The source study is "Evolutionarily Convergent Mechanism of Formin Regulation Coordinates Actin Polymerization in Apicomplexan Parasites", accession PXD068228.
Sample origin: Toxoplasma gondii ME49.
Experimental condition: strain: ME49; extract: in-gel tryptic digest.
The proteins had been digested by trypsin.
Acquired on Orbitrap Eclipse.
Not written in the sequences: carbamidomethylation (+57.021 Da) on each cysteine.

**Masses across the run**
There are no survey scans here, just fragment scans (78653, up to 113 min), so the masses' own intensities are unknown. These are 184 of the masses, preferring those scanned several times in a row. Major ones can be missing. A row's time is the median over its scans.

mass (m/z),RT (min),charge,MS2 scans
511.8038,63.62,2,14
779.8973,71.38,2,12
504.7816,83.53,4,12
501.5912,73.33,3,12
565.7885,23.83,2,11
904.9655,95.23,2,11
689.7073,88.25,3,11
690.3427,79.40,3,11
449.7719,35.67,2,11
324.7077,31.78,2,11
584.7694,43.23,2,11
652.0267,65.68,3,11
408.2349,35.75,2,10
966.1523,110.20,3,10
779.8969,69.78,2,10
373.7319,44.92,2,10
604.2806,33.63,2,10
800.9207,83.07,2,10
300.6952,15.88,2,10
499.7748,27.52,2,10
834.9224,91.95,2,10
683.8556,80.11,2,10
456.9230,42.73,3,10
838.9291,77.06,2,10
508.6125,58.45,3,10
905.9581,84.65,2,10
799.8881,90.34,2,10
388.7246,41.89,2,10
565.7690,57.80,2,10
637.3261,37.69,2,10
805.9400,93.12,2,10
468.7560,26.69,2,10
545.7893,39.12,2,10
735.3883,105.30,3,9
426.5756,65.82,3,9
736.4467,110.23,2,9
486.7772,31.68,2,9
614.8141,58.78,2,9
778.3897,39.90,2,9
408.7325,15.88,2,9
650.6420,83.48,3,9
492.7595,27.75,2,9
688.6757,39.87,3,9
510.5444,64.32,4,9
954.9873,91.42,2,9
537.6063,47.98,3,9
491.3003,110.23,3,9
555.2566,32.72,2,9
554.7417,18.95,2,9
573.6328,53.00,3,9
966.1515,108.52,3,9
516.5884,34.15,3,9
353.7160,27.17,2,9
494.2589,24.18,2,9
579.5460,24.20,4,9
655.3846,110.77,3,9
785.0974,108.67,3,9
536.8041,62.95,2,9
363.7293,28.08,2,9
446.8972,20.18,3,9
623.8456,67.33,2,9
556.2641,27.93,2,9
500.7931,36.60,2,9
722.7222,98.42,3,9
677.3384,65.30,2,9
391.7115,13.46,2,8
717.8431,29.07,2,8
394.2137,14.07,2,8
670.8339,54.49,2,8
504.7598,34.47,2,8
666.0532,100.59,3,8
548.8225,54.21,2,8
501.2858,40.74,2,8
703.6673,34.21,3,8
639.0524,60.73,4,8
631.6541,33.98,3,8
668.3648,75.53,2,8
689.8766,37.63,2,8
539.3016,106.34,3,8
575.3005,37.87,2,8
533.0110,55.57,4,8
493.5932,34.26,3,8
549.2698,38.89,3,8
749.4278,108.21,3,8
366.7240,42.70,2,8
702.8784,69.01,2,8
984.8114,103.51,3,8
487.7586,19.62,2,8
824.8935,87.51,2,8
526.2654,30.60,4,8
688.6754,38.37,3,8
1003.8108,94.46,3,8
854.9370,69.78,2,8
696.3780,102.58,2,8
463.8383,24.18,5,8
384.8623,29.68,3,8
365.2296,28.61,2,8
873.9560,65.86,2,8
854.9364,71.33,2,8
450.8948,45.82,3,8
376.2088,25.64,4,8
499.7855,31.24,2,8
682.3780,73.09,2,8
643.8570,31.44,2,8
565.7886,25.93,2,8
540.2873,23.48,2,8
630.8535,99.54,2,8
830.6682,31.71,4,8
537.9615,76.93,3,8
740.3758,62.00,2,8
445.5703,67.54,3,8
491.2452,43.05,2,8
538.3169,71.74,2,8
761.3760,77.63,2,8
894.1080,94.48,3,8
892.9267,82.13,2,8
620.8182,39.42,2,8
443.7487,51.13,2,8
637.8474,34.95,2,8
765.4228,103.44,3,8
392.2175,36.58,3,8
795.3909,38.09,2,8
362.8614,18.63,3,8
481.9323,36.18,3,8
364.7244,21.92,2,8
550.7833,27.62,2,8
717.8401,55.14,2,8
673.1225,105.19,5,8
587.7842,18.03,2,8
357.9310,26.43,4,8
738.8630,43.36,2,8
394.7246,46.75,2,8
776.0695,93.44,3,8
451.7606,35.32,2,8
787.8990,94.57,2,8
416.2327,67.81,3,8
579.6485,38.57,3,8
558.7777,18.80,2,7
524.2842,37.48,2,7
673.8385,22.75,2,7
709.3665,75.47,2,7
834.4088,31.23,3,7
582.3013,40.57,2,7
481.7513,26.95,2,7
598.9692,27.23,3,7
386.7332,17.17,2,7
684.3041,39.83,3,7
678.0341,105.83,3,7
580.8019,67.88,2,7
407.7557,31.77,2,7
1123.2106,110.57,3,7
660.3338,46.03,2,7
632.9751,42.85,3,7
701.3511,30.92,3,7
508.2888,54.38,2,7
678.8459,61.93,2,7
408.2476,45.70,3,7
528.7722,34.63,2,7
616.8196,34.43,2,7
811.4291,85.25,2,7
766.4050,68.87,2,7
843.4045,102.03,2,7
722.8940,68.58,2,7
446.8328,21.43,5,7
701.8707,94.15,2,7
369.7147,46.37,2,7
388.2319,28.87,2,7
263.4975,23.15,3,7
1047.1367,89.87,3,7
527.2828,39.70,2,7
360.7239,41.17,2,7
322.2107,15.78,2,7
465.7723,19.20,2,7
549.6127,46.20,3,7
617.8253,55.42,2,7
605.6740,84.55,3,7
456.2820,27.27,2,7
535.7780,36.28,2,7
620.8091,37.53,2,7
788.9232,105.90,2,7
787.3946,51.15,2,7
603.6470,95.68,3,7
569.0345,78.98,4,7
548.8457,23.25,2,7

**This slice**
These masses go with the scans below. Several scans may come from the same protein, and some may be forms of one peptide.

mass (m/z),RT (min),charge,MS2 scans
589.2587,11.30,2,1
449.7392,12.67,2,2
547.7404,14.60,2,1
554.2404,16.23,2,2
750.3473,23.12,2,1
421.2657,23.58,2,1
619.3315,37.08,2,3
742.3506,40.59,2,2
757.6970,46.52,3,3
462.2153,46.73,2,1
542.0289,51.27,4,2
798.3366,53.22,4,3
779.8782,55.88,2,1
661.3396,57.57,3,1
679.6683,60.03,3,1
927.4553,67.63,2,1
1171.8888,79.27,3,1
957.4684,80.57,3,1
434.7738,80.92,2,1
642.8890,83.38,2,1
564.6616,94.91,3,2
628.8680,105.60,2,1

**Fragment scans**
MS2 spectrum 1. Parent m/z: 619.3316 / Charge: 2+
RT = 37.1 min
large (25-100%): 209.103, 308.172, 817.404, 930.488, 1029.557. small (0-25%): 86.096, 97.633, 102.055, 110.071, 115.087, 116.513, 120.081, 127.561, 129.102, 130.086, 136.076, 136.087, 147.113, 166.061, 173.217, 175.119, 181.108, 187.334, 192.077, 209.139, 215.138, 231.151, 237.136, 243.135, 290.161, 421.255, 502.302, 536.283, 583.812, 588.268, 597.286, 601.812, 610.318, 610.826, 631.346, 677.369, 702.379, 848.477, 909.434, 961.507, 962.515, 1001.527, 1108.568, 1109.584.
Marked peaks: y1 +R (175.12) | y4 +EVV (502.30) | y5 +E (631.35) | y6 +A (702.38) | y7 +D (817.40) | y8 +L (930.49) | y9 +V (1029.56) | y10²⁺ +H (583.81) | b2 +AH (209.10) | b3 +V (308.17) | b4 +L (421.26) | b5 +D (536.28) | b3-H2O (290.16) | a2 (181.11) | internal HV-CO (209.14) | internal HV (237.14) | L/I immonium (86.10) | E immonium (102.06) | H immonium (110.07)
Rank 1: AHVLDAEEVVR (confidence 0.99)

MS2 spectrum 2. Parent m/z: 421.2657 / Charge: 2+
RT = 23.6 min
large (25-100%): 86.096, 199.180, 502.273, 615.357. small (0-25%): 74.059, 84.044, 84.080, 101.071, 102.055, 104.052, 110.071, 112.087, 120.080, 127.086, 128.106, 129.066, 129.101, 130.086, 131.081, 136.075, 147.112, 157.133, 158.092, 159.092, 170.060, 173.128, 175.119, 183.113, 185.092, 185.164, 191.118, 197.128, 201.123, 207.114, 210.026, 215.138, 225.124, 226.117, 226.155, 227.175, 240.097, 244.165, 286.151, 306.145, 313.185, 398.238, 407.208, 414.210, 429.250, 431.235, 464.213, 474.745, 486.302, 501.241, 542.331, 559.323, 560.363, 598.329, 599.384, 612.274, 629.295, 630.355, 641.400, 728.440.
Marked peaks: y1 +R (175.12) | y3 +QQ (431.24) | y4 +A (502.27) | y5 +L (615.36) | y6 +L (728.44) | b2 +IL (227.18) | y1-NH3 (158.09) | y2-NH3 (286.15) | y3-NH3 (414.21) | y5-NH3 (598.33) | a2 (199.18) | internal LAQ (313.19) | Q-NH3 immonium (84.04) | L/I immonium (86.10) | Q immonium (101.07) | R-NH3 immonium (112.09)
Rank 1: ILLAQQR (confidence 0.99)

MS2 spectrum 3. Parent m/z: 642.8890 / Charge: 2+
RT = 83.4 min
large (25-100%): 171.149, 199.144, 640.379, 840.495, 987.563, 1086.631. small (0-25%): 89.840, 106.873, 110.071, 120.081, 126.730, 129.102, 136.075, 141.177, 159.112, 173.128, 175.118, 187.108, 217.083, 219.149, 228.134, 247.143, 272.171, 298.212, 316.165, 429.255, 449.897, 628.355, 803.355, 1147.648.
Marked peaks: y1 +R (175.12) | y2 +P (272.17) | y6 (640.38) | y8 +SL (840.50) | y9 +F (987.56) | y10 +V (1086.63) | b2 +VV (199.14) | b3 +V (298.21) | a2 (171.15) | internal VF-CO (219.15) | internal VF (247.14) | F immonium (120.08)
Rank 1: VVVFSLPATVPR (confidence 0.99)

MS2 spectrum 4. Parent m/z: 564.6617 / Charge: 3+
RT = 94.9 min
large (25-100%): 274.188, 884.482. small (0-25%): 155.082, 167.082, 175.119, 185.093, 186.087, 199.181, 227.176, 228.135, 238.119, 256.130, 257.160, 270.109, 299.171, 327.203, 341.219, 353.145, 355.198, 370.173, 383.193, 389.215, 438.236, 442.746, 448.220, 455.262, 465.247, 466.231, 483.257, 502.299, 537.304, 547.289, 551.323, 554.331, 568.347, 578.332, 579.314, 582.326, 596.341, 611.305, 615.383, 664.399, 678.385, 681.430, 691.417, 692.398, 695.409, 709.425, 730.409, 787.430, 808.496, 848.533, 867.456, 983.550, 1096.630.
Marked peaks: y1 +R (175.12) | y2 +V (274.19) | y3 +D (389.22) | y4 +I (502.30) | y5 +I (615.38) | y6 +D (730.41) | y7 +G (787.43) | y8 +P (884.48) | y8²⁺ (442.75) | y9 +V (983.55) | y10 +L (1096.63) | b2 +LL (227.18) | b6 (596.34) | b7 +L (709.43) | b8 +V (808.50) | y2-NH3 (257.16) | y8-NH3 (867.46) | b6-H2O (578.33) | b6-NH3 (579.31) | b7-H2O (691.42) | b7-NH3 (692.40) | a2 (199.18) | a6 (568.35) | a7 (681.43) | internal PG (155.08) | internal PS-H2O (167.08) | internal PS (185.09) | internal AN (186.09) | internal NL (228.14) | internal PSA-H2O (238.12) | internal PSA (256.13) | internal PGD (270.11) | internal ANL (299.17) | internal NLV (327.20) | internal PSAN (370.17) | internal PGDI (383.19) | internal PSANL (483.26) | internal PSANLV (582.33) | internal PGDIID (611.31)
Rank 1: LLPSANLVPGDIIDVR (confidence 0.99)

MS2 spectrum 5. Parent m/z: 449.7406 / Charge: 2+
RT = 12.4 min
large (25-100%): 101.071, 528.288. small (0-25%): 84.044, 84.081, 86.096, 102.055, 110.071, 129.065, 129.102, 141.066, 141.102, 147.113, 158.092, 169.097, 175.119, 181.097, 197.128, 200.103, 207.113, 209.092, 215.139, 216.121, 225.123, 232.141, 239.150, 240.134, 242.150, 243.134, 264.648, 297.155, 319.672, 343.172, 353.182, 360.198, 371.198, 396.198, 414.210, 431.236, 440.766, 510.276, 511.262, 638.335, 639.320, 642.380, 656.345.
Marked peaks: y1 +R (175.12) | y2 +G (232.14) | y3 +Q (360.20) | y4 +A (431.24) | y4²⁺ (216.12) | y5 +P (528.29) | y5²⁺ (264.65) | y6 +Q (656.35) | b2 +EL (243.13) | y1-NH3 (158.09) | y3-NH3 (343.17) | y4-NH3 (414.21) | y5-NH3 (511.26) | y6-NH3 (639.32) | b2-H2O (225.12) | b3-H2O (353.18) | a1 (102.06) | a2 (215.14) | internal PA-CO (141.10) | internal PA (169.10) | internal AQ (200.10) | internal LQ (242.15) | internal QPA (297.16) | E-H2O immonium (84.04) | L/I immonium (86.10) | Q immonium (101.07)
Rank 1: ELQPAQGR (confidence 0.99)

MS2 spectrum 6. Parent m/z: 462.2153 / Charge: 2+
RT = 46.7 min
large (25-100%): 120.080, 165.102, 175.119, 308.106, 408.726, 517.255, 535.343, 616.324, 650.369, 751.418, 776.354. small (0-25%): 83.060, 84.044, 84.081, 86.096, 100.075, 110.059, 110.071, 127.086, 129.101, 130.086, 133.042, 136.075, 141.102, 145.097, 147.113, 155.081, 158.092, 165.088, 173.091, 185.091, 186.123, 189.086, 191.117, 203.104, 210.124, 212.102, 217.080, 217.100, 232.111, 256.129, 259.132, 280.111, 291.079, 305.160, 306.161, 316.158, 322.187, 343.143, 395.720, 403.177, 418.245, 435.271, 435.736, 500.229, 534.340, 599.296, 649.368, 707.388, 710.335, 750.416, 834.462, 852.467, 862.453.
Marked peaks: y1 +R (175.12) | y2 +M (306.16) | y4 +PN (517.26) | y4²⁺ (259.13) | y5 +V (616.32) | y6 +C (776.35) | b2 +FC (308.11) | y1-NH3 (158.09) | y3-NH3 (403.18) | y4-NH3 (500.23) | y5-NH3 (599.30) | a2 (280.11) | internal PN (212.10) | internal PNM (343.14) | F immonium (120.08) | C(cam) immonium (133.04)
Rank 1: FCVPNMR (confidence 0.99)
Likely also present: ATTDVLFR (2+), giving b2 (173.09) | y2 (322.19) | y3 (435.27) | y4 (534.34) | y5 (649.37) | y6 (750.42)

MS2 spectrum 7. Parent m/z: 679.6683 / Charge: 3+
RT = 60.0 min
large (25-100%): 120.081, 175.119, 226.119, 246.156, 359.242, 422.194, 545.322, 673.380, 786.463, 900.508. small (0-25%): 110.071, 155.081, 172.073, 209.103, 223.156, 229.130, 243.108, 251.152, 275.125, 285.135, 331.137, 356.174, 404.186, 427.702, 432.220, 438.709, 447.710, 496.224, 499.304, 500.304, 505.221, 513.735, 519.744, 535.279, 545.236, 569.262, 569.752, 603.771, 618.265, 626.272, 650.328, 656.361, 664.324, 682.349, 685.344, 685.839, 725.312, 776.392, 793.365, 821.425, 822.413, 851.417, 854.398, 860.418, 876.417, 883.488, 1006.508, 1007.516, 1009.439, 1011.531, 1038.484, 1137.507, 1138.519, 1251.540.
Marked peaks: y1 +R (175.12) | y2 +A (246.16) | y3 +L (359.24) | y4 +W (545.32) | y5 +Q (673.38) | y6 +L (786.46) | y7 +N (900.51) | b2 +FH (285.14) | b3 +H (422.19) | b4 +I (535.28) | b5 +E (664.32) | b6 +E (793.37) | b7²⁺ +T (447.71) | b8 +D (1009.44) | b8²⁺ (505.22) | b9 +Q (1137.51) | b10 +N (1251.54) | b10²⁺ (626.27) | y2-NH3 (229.13) | y5-NH3 (656.36) | y7-NH3 (883.49) | y8-NH3 (1011.53) | b3-H2O (404.19) | b7-H2O²⁺ (438.71) | b8-H2O²⁺ (496.22) | internal HI-CO (223.16) | internal QN (243.11) | internal HI (251.15) | internal HH (275.13) | H immonium (110.07) | F immonium (120.08) | b9 13C (1138.52)
Rank 1: FHHIEETDQNLQWLAR (confidence 0.99)

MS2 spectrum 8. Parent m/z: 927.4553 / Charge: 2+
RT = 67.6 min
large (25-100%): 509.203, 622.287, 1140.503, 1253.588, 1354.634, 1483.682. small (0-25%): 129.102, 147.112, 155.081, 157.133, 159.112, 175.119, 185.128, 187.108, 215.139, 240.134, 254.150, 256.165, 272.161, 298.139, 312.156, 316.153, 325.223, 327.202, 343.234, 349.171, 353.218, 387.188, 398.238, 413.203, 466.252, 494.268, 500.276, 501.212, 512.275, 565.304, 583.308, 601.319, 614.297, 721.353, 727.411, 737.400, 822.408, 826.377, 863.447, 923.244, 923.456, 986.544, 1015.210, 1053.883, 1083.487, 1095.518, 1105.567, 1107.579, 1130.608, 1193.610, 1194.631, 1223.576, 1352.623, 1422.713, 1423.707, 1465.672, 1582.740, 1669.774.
Marked peaks: y1 +K (147.11) | y3 +SD (349.17) | y4 +C (509.20) | y5 +I (622.29) | y6 +V (721.35) | y7 +T (822.41) | y8 +T (923.46) | y9 +C (1083.49) | y10 +G (1140.50) | y11 +L (1253.59) | y12 +T (1354.63) | y13 +E (1483.68) | y14 +V (1582.74) | y15 +S (1669.77) | b2 +LA (185.13) | b3 +S (272.16) | b5 +VE (500.28) | b6 +T (601.32) | y1-H2O (129.10) | y13-H2O (1465.67) | y15-H2O²⁺ (826.38) | b3-H2O (254.15) | b4-H2O (353.22) | b6-H2O (583.31) | a2 (157.13) | internal SV-CO (159.11) | internal SV (187.11) | internal TL (215.14) | internal SVE-H2O (298.14) | internal SVE (316.15) | internal ASVE (387.19)
Rank 1: LASVETLGCTTVICSDK (confidence 0.99)

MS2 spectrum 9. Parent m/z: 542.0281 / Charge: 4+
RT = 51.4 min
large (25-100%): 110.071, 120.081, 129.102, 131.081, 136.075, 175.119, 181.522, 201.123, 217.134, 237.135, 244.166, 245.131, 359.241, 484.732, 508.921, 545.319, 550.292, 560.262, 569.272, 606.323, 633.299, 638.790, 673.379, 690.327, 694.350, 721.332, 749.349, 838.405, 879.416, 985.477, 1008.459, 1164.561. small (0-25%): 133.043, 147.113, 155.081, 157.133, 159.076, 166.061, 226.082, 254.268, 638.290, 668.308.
Relative to scan 7, the neutral mass is about 128.10 Da heavier. Shared peaks include scan 7's y1, y3, y4 and y5. Moved by the same mass, divided by the ion's charge: that scan's b3 to 550.29 (b4 here), b8²⁺ to 569.27 (b9²⁺ here), b10²⁺ to 690.33 (b11²⁺ here).
Marked peaks: y1 +R (175.12) | y3 +LA (359.24) | y4 +W (545.32) | y5 +Q (673.38) | b4 (550.29) | b9²⁺ (569.27) | b10²⁺ +Q (633.30) | b11²⁺ +N (690.33) | b9-H2O²⁺ (560.26) | H immonium (110.07) | F immonium (120.08)
Rank 1: KFHHIEETDQNLQWLAR (confidence 0.99)

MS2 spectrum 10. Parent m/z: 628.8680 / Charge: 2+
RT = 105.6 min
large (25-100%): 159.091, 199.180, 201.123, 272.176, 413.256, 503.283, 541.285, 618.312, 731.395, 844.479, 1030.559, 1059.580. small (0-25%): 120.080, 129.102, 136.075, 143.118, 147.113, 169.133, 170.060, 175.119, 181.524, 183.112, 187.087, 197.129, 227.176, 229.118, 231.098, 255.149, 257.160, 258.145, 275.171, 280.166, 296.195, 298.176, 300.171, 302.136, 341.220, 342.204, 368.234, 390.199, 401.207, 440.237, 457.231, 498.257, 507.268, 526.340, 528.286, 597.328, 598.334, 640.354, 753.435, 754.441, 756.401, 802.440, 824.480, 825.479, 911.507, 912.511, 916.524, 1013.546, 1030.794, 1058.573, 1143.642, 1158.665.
Marked peaks: y1 +K (147.11) | y2 +Q (275.17) | y3 +D (390.20) | y4 +L (503.28) | y5 +D (618.31) | y6 +L (731.40) | y7 +L (844.48) | y8 +W (1030.56) | y9 +L (1143.64) | b2 +LL (227.18) | b3 +W (413.26) | b4 +L (526.34) | y1-H2O (129.10) | y2-H2O (257.16) | y2-NH3 (258.15) | y8-NH3²⁺ (507.27) | a2 (199.18) | internal LD-CO (201.12) | internal LD (229.12) | internal LW-CO (272.18) | internal LW (300.17) | internal LLD (342.20) | internal LDLD (457.23) | internal WLLD (528.29) | W immonium (159.09)
Rank 1: LLWLLDLDQK (confidence 0.99)

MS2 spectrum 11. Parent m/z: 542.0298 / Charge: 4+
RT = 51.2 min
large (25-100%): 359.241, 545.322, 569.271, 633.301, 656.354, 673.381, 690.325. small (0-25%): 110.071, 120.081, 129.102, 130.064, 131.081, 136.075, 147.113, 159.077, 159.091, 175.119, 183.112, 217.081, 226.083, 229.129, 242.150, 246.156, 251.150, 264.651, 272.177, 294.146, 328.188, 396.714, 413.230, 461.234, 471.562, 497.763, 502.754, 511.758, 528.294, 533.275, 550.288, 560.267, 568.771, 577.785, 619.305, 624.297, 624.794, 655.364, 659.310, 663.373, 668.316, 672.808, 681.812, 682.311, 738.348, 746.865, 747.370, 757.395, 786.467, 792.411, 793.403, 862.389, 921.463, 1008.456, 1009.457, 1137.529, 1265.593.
Same precursor as scan 9 and at about the same time. Recurring here: scan 9's b4, b9²⁺, b10²⁺, b11²⁺, y1, y3, y4 and y5.
Marked peaks: y1 +R (175.12) | y2 +A (246.16) | y3 +L (359.24) | y4 +W (545.32) | y5 +Q (673.38) | y6 +L (786.47) | b3 +KFH (413.23) | b4 +H (550.29) | b5 +I (663.37) | b6 +E (792.41) | b6²⁺ (396.71) | b7 +E (921.46) | b7²⁺ (461.23) | b8²⁺ +T (511.76) | b9 +D (1137.53) | b9²⁺ (569.27) | b10 +Q (1265.59) | b10²⁺ (633.30) | b11²⁺ +N (690.33) | b12²⁺ +L (746.87) | y2-NH3 (229.13) | y4-NH3 (528.29) | y4-NH3²⁺ (264.65) | y5-NH3 (656.35) | b8-H2O²⁺ (502.75) | b9-H2O²⁺ (560.27) | b10-H2O²⁺ (624.30) | b10-NH3²⁺ (624.79) | b11-NH3²⁺ (681.81) | b12-NH3²⁺ (738.35) | internal TD (217.08) | internal LQ (242.15) | internal HI (251.15) | H immonium (110.07) | F immonium (120.08) | W immonium (159.09) | b11-NH3²⁺ 13C (682.31) | b12²⁺ 13C (747.37)
Rank 1: KFHHIEETDQNLQWLAR (confidence 0.99)

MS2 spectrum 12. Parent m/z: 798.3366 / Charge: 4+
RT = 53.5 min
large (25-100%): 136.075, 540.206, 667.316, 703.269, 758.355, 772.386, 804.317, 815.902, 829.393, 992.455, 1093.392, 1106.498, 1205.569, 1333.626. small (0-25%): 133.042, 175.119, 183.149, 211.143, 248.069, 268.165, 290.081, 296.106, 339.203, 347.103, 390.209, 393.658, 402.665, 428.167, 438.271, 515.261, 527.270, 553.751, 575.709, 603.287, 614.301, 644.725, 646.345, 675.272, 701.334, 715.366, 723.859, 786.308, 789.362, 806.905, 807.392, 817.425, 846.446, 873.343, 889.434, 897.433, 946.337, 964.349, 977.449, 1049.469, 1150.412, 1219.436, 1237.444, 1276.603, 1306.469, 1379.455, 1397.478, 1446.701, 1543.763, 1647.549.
Marked peaks: y1 +R (175.12) | y3 +SQ (390.21) | y4 +H (527.27) | y5 +S (614.30) | y6 +S (701.33) | y7 +G (758.36) | y8 +A (829.39) | y9 +Y (992.46) | y10 +N (1106.50) | y10²⁺ (553.75) | y11 +V (1205.57) | y11²⁺ (603.29) | y12 +A (1276.60) | y13 +G (1333.63) | y13²⁺ (667.32) | y14 +I (1446.70) | y14²⁺ (723.86) | y15 +P (1543.76) | y15²⁺ (772.39) | y15³⁺ (515.26) | y16²⁺ +S (815.90) | y17²⁺ +Y (897.43) | y18²⁺ +C (977.45) | y20²⁺ +GS (1049.47) | b5 (540.21) | b6 +Y (703.27) | b7 +T (804.32) | b7²⁺ (402.67) | b8 +C (964.35) | b9 +E (1093.39) | b10 +G (1150.41) | b10²⁺ (575.71) | b11 +S (1237.44) | b12 +C (1397.48) | y16-NH3²⁺ (807.39) | b7-H2O (786.31) | b7-H2O²⁺ (393.66) | b8-H2O (946.34) | b11-H2O (1219.44) | b12-H2O (1379.46) | a6 (675.27) | internal PI-CO (183.15) | internal PI (211.14) | internal SC (248.07) | internal PIG (268.17) | internal CE (290.08) | internal PIGA (339.20) | internal CEG (347.10) | internal PIGAV (438.27) | C(cam) immonium (133.04) | Y immonium (136.08)
Rank 1: HGTDEYTCEGSCYSPIGAVNYAGSSHSQR (confidence 0.99)

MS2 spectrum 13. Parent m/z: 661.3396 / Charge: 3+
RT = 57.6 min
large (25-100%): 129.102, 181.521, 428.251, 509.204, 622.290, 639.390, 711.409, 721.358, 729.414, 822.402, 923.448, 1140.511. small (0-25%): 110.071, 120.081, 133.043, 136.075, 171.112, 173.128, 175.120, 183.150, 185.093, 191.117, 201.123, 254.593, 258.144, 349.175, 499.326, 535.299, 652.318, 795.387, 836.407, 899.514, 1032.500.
Compared with scan 8, the neutral mass is about 128.10 Da heavier. Recurring here: scan 8's y3, y4, y5, y6, y7, y8 and y10. Shifted by that mass: that scan's b6 to 729.41 (b7 here).
Marked peaks: y3 +SDK (349.18) | y4 +C (509.20) | y5 +I (622.29) | y6 +V (721.36) | y7 +T (822.40) | y8 +T (923.45) | y10 +GC (1140.51) | b5 (499.33) | b7 +ET (729.41) | b9 +LG (899.51) | y1-H2O (129.10) | b7-H2O (711.41) | internal LG (171.11) | internal TV-CO (173.13) | internal TV (201.12) | internal ASV (258.14) | C(cam) immonium (133.04)
Rank 1: KLASVETLGCTTVICSDK (confidence 0.99)

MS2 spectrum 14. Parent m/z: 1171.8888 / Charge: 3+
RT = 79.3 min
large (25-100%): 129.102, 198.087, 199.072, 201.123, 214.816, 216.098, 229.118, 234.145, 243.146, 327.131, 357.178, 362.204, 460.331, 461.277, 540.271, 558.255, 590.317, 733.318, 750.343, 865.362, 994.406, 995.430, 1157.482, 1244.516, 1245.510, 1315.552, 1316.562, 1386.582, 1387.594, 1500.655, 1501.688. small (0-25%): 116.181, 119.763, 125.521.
Marked peaks: y2 +SK (234.15) | y3 +Q (362.20) | y4 +V (461.28) | y5 +E (590.32) | y6 +C (750.34) | y7 +D (865.36) | y8 +E (994.41) | y9 +Y (1157.48) | y10 +S (1244.52) | y11 +A (1315.55) | y12 +A (1386.58) | b2 +VE (229.12) | b3 +Q (357.18) | y1-H2O (129.10) | y6-NH3 (733.32) | a2 (201.12) | internal QS-H2O (198.09) | internal QS (216.10) | internal NK (243.15) | y10 13C (1245.51) | y11 13C (1316.56) | y12 13C (1387.59)
Rank 1: VEQSQLTGESVTVNKDAEVLAASYEDCEVQSK (confidence 0.90)

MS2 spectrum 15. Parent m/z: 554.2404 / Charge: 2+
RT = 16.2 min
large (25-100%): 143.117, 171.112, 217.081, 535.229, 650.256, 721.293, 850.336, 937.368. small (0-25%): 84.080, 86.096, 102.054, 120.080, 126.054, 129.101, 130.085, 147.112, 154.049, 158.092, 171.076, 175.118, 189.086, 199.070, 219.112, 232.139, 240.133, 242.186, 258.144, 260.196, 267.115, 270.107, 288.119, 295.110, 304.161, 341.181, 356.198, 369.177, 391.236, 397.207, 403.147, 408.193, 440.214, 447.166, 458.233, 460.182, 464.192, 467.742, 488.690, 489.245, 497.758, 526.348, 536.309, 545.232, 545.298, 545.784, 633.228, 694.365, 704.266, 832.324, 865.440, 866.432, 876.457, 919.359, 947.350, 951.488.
Marked peaks: y1 +R (175.12) | y2 +E (304.16) | y3 +C (464.19) | y4 +A (535.23) | y5 +D (650.26) | y6 +A (721.29) | y7 +E (850.34) | y8 +S (937.37) | b2 +GL (171.11) | b3 +S (258.14) | y1-NH3 (158.09) | y3-NH3 (447.17) | y5-NH3 (633.23) | y6-NH3 (704.27) | y7-H2O (832.32) | y8-H2O (919.36) | y8-H2O²⁺ (460.18) | b3-H2O (240.13) | b4-H2O (369.18) | b5-H2O (440.21) | a2 (143.12) | parent-H2O²⁺ (545.23) | internal SE-CO (189.09) | internal SE-H2O (199.07) | internal SE (217.08) | internal SEA-H2O (270.11) | internal SEA (288.12) | internal SEAD (403.15) | L/I immonium (86.10) | E immonium (102.05)
Rank 1: GLSEADACER (confidence 0.99)

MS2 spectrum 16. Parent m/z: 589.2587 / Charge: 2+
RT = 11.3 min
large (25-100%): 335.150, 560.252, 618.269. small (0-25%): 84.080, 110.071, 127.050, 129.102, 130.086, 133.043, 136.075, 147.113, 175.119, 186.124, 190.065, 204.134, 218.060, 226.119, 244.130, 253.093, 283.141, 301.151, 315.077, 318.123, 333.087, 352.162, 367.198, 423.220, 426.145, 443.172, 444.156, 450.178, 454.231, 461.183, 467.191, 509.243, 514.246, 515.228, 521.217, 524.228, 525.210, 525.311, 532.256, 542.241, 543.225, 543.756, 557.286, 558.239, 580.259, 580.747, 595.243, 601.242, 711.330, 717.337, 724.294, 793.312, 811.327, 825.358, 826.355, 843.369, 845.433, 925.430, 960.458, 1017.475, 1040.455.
Marked peaks: y1 +R (175.12) | y2 +C (335.15) | y3 +D (450.18) | y4 +A (521.22) | y5 +P (618.27) | y6 +V (717.34) | y7 +K (845.43) | y7²⁺ (423.22) | y8 +D (960.46) | y9 +G (1017.48) | y9²⁺ (509.24) | b2 +CG (218.06) | b3 +D (333.09) | b4 +K (461.18) | b5 +V (560.25) | b8 +PAD (843.37) | y2-NH3 (318.12) | y5-NH3 (601.24) | b3-H2O (315.08) | b4-H2O (443.17) | b4-NH3 (444.16) | b5-H2O (542.24) | b5-NH3 (543.23) | b8-H2O (825.36) | a1 (133.04) | a2 (190.07) | a5 (532.26) | parent-H2O²⁺ (580.26) | parent-NH3²⁺ (580.75) | internal DK (244.13) | internal GDK (301.15) | K-NH3 immonium (84.08)
Rank 1: CGDKVPADCR (confidence 0.99)

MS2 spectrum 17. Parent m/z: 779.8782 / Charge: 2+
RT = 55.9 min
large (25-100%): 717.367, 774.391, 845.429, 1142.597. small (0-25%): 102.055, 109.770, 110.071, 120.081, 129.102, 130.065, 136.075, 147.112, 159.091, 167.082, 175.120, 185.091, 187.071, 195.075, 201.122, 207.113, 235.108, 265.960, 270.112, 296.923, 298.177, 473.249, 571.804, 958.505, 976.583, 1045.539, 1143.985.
Marked peaks: y1 +R (175.12) | y4 +PNS (473.25) | y6 +PF (717.37) | y7 +G (774.39) | y8 +A (845.43) | y9 +I (958.51) | y10 +S (1045.54) | y11 +P (1142.60) | y11²⁺ (571.80) | b3-H2O (270.11) | a1 (102.06) | internal PS-H2O (167.08) | internal PS (185.09) | internal GE (187.07) | internal SI (201.12) | internal PSI (298.18) | F immonium (120.08)
Rank 1: ETGEPSIAGPFPNSR (confidence 0.99)

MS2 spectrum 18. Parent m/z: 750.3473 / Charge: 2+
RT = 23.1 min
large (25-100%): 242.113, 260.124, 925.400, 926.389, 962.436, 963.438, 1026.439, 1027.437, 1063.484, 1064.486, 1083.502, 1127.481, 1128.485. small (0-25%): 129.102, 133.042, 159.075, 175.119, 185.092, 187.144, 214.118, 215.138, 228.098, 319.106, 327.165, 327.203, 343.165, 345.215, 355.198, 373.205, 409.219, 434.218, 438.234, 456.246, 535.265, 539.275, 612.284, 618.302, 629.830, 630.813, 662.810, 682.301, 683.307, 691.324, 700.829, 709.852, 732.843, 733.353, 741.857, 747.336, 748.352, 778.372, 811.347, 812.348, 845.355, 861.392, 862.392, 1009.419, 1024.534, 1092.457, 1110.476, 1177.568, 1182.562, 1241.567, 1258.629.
Marked peaks: y1 +R (175.12) | y3 +CV (434.22) | y4 +T (535.27) | y5 +M(ox) (682.30) | y6 +E (811.35) | y8 +TN (1026.44) | y9 +T (1127.48) | b2 +TG (159.08) | b3 +T (260.12) | b4 +L (373.21) | y5-CH4SO (618.30) | y7-CH4SO (861.39) | y8-CH4SO (962.44) | y9-CH4SO (1063.48) | b3-H2O (242.11) | b4-H2O (355.20) | b5-H2O (456.25) | a4 (345.22) | C(cam) immonium (133.04) | y6 13C (812.35)
Rank 1: TGTLTTNEM(ox)TCVR (confidence 0.99)

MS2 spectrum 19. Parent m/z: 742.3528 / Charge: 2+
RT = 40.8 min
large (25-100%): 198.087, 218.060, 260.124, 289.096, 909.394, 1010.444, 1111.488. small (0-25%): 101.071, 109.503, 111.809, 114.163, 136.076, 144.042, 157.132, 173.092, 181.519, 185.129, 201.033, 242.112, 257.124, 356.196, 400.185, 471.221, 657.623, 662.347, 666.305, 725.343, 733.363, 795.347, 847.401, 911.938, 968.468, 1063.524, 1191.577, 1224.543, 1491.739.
Against scan 18, the neutral mass is about 15.99 Da lighter. Recurring here: that scan's b3. Shifted by that mass: scan 18's y5 to 666.31, y6 to 795.35, y8 to 1010.44, y9 to 1111.49.
Marked peaks: y5 (666.31) | y6 +E (795.35) | y7 +N (909.39) | y8 +T (1010.44) | y9 +T (1111.49) | b3 +TGT (260.12) | b3-H2O (242.11)
Rank 1: TGTLTTNEMTCVR (confidence 0.90)

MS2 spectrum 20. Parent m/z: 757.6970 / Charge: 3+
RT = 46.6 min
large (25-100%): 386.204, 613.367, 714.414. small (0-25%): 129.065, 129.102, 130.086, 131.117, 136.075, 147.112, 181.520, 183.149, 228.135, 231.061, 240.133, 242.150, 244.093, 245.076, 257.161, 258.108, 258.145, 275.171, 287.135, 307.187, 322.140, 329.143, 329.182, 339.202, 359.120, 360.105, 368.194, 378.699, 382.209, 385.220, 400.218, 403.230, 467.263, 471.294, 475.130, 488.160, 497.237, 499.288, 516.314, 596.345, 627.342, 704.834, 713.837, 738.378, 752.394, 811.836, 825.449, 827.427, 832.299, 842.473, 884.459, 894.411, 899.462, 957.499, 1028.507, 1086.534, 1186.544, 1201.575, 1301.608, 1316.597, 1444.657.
Marked peaks: y1 +K (147.11) | y2 +Q (275.17) | y3 +Q (403.23) | y4 +L (516.31) | y5 +P (613.37) | y5²⁺ (307.19) | y6 +T (714.41) | y7 +Q (842.47) | y8 +D (957.50) | y9 +E (1086.53) | y10 +D (1201.58) | y11 +D (1316.60) | y13 +GA (1444.66) | b2 +IQ (242.15) | b3 +S (329.18) | b4 +A (400.22) | b5 +V (499.29) | b6 +Q (627.34) | b8 +EA (827.43) | y1-H2O (129.10) | y1-NH3 (130.09) | y2-H2O (257.16) | y2-NH3 (258.15) | y3-H2O (385.22) | y3-NH3 (386.20) | y5-NH3 (596.35) | y7-NH3 (825.45) | b4-H2O (382.21) | b7-H2O (738.38) | a5 (471.29) | internal AG (129.07) | internal VQ (228.14) | internal DD (231.06) | internal DQ (244.09) | internal DE (245.08) | internal QE (258.11) | internal QSA (287.14) | internal QEA (329.14) | internal PLQ (339.20) | internal GADD (359.12) | internal DDE (360.11) | internal PLQQ (467.26) | internal DDED (475.13) | internal DEDQ (488.16)
Rank 1: IQSAVQEAGADDEDQTPLQQK (confidence 0.99)

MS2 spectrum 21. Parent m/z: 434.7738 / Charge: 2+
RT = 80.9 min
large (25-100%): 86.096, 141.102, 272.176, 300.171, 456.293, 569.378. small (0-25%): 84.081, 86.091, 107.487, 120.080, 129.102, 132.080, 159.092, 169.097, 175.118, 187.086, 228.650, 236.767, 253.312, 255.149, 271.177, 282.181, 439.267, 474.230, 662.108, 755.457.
Marked peaks: y1 +R (175.12) | y4 +PAL (456.29) | y4²⁺ (228.65) | y5 +L (569.38) | y6 +W (755.46) | b2 +LW (300.17) | y2-NH3 (271.18) | y4-NH3 (439.27) | a2 (272.18) | internal PA-CO (141.10) | internal PA (169.10) | internal LPA (282.18) | L/I immonium (86.10) | W immonium (159.09)
Rank 1: LWLPALR (confidence 0.98)

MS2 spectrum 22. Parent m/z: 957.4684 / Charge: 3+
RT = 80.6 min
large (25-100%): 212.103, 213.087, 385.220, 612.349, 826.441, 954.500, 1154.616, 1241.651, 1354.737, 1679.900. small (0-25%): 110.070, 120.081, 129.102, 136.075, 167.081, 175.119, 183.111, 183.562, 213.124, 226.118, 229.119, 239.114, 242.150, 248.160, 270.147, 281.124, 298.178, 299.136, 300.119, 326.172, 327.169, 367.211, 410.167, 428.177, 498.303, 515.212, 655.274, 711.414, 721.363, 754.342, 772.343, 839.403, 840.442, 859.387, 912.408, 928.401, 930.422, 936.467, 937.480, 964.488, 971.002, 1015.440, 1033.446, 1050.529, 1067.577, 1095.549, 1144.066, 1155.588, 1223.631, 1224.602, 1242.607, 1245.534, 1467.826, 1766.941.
Marked peaks: y2 +TK (248.16) | y3 +H (385.22) | y4 +I (498.30) | y5 +N (612.35) | y6 +V (711.41) | y7 +D (826.44) | y8 +Q (954.50) | y9 +L (1067.58) | y10 +S (1154.62) | y11 +S (1241.65) | y12 +L (1354.74) | y13 +L (1467.83) | y15 +PD (1679.90) | y15²⁺ (840.44) | y16 +S (1766.94) | y18²⁺ +SS (971.00) | b10 (930.42) | y1-H2O (129.10) | y3-H2O (367.21) | y8-NH3 (937.48) | y11-H2O (1223.63) | y24-NH3²⁺ (1242.61) | b7-H2O (655.27) | b10-H2O (912.41) | internal PN (212.10) | internal PD (213.09) | internal DL (229.12) | internal HT (239.11) | internal LQ (242.15) | internal SPN-H2O (281.12) | internal SPN (299.14) | internal SPD (300.12) | internal PDL (326.17) | internal PNSE (428.18) | internal PNSES (515.21) | H immonium (110.07)
Rank 1: ASPNSESGTVSSSPDLLSSLQDVNIHTK (confidence 0.99)

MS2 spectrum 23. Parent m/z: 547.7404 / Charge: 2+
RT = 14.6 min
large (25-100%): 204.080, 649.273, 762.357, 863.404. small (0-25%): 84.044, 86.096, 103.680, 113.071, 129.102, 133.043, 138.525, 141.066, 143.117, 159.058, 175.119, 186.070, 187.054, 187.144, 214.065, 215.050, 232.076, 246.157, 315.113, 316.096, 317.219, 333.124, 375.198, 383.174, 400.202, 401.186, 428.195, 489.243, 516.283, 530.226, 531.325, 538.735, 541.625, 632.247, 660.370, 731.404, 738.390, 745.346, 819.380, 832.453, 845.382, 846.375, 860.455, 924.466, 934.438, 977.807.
Marked peaks: y1 +R (175.12) | y2 +A (246.16) | y3 +E (375.20) | y4 +N (489.24) | y5 +C (649.27) | y6 +L (762.36) | y7 +T (863.40) | y8 +A (934.44) | b2 +CA (232.08) | b3 +T (333.12) | y5-NH3 (632.25) | y7-NH3 (846.38) | b2-H2O (214.07) | b3-H2O (315.11) | b4-H2O (428.20) | a1 (133.04) | a2 (204.08) | parent-H2O²⁺ (538.74) | E-H2O immonium (84.04) | L/I immonium (86.10)
Rank 1: CATLCNEAR (confidence 0.99)

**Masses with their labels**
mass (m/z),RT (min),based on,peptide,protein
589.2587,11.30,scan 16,CGDKVPADCR,P-type Ca(2+) transporter (Q5IH90)
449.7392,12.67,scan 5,ELQPAQGR,P-type Ca(2+) transporter (Q5IH90)
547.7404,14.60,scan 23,CATLCNEAR,P-type Ca(2+) transporter (Q5IH90)
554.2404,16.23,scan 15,GLSEADACER,P-type Ca(2+) transporter (Q5IH90)
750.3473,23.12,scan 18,TGTLTTNEM(ox)TCVR,P-type Ca(2+) transporter (Q5IH90)
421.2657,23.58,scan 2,ILLAQQR,CLU central domain-containing protein (S8FEI7)
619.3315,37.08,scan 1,AHVLDAEEVVR,P-type Ca(2+) transporter (Q5IH90)
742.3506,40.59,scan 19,TGTLTTNEMTCVR,P-type Ca(2+) transporter (Q5IH90)
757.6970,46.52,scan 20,IQSAVQEAGADDEDQTPLQQK,P-type Ca(2+) transporter (Q5IH90)
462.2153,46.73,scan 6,FCVPNMR,P-type Ca(2+) transporter (Q5IH90)
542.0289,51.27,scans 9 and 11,KFHHIEETDQNLQWLAR,P-type Ca(2+) transporter (Q5IH90)
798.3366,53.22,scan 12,HGTDEYTCEGSCYSPIGAVNYAGSSHSQR,P-type Ca(2+) transporter (Q5IH90)
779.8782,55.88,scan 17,ETGEPSIAGPFPNSR,CLU central domain-containing protein (S8FEI7)
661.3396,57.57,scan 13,KLASVETLGCTTVICSDK,P-type Ca(2+) transporter (Q5IH90)
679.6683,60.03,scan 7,FHHIEETDQNLQWLAR,P-type Ca(2+) transporter (Q5IH90)
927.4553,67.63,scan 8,LASVETLGCTTVICSDK,P-type Ca(2+) transporter (Q5IH90)
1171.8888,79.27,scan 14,VEQSQLTGESVTVNKDAEVLAASYEDCEVQSK,P-type Ca(2+) transporter (Q5IH90)
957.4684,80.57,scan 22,ASPNSESGTVSSSPDLLSSLQDVNIHTK,P-type Ca(2+) transporter (Q5IH90)
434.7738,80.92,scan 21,LWLPALR,CLU central domain-containing protein (S8FEI7)
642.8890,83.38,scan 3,VVVFSLPATVPR,CLU central domain-containing protein (S8FEI7)
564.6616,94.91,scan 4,LLPSANLVPGDIIDVR,P-type Ca(2+) transporter (Q5IH90)
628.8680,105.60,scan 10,LLWLLDLDQK,CLU central domain-containing protein (S8FEI7)

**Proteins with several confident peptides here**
- Scans 1, 4, 5, 6, 7, 8, 9, 11, 12, 13, 14, 15, 16, 18, 19, 20, 22 and 23: 16 peptides of P-type Ca(2+) transporter (Q5IH90). These scans cover residues 17-55, 64-73, 163-170, 179-204, 215-246, 277-297, 379-445 and 447-472 of its 1093 residues.
- Scans 2, 3, 10, 17 and 21: 5 peptides of CLU central domain-containing protein (TGME49_298010, S8FEI7). These scans cover residues 586-592, 890-901, 1099-1113, 1410-1416 and 1683-1692 of its 2322 residues.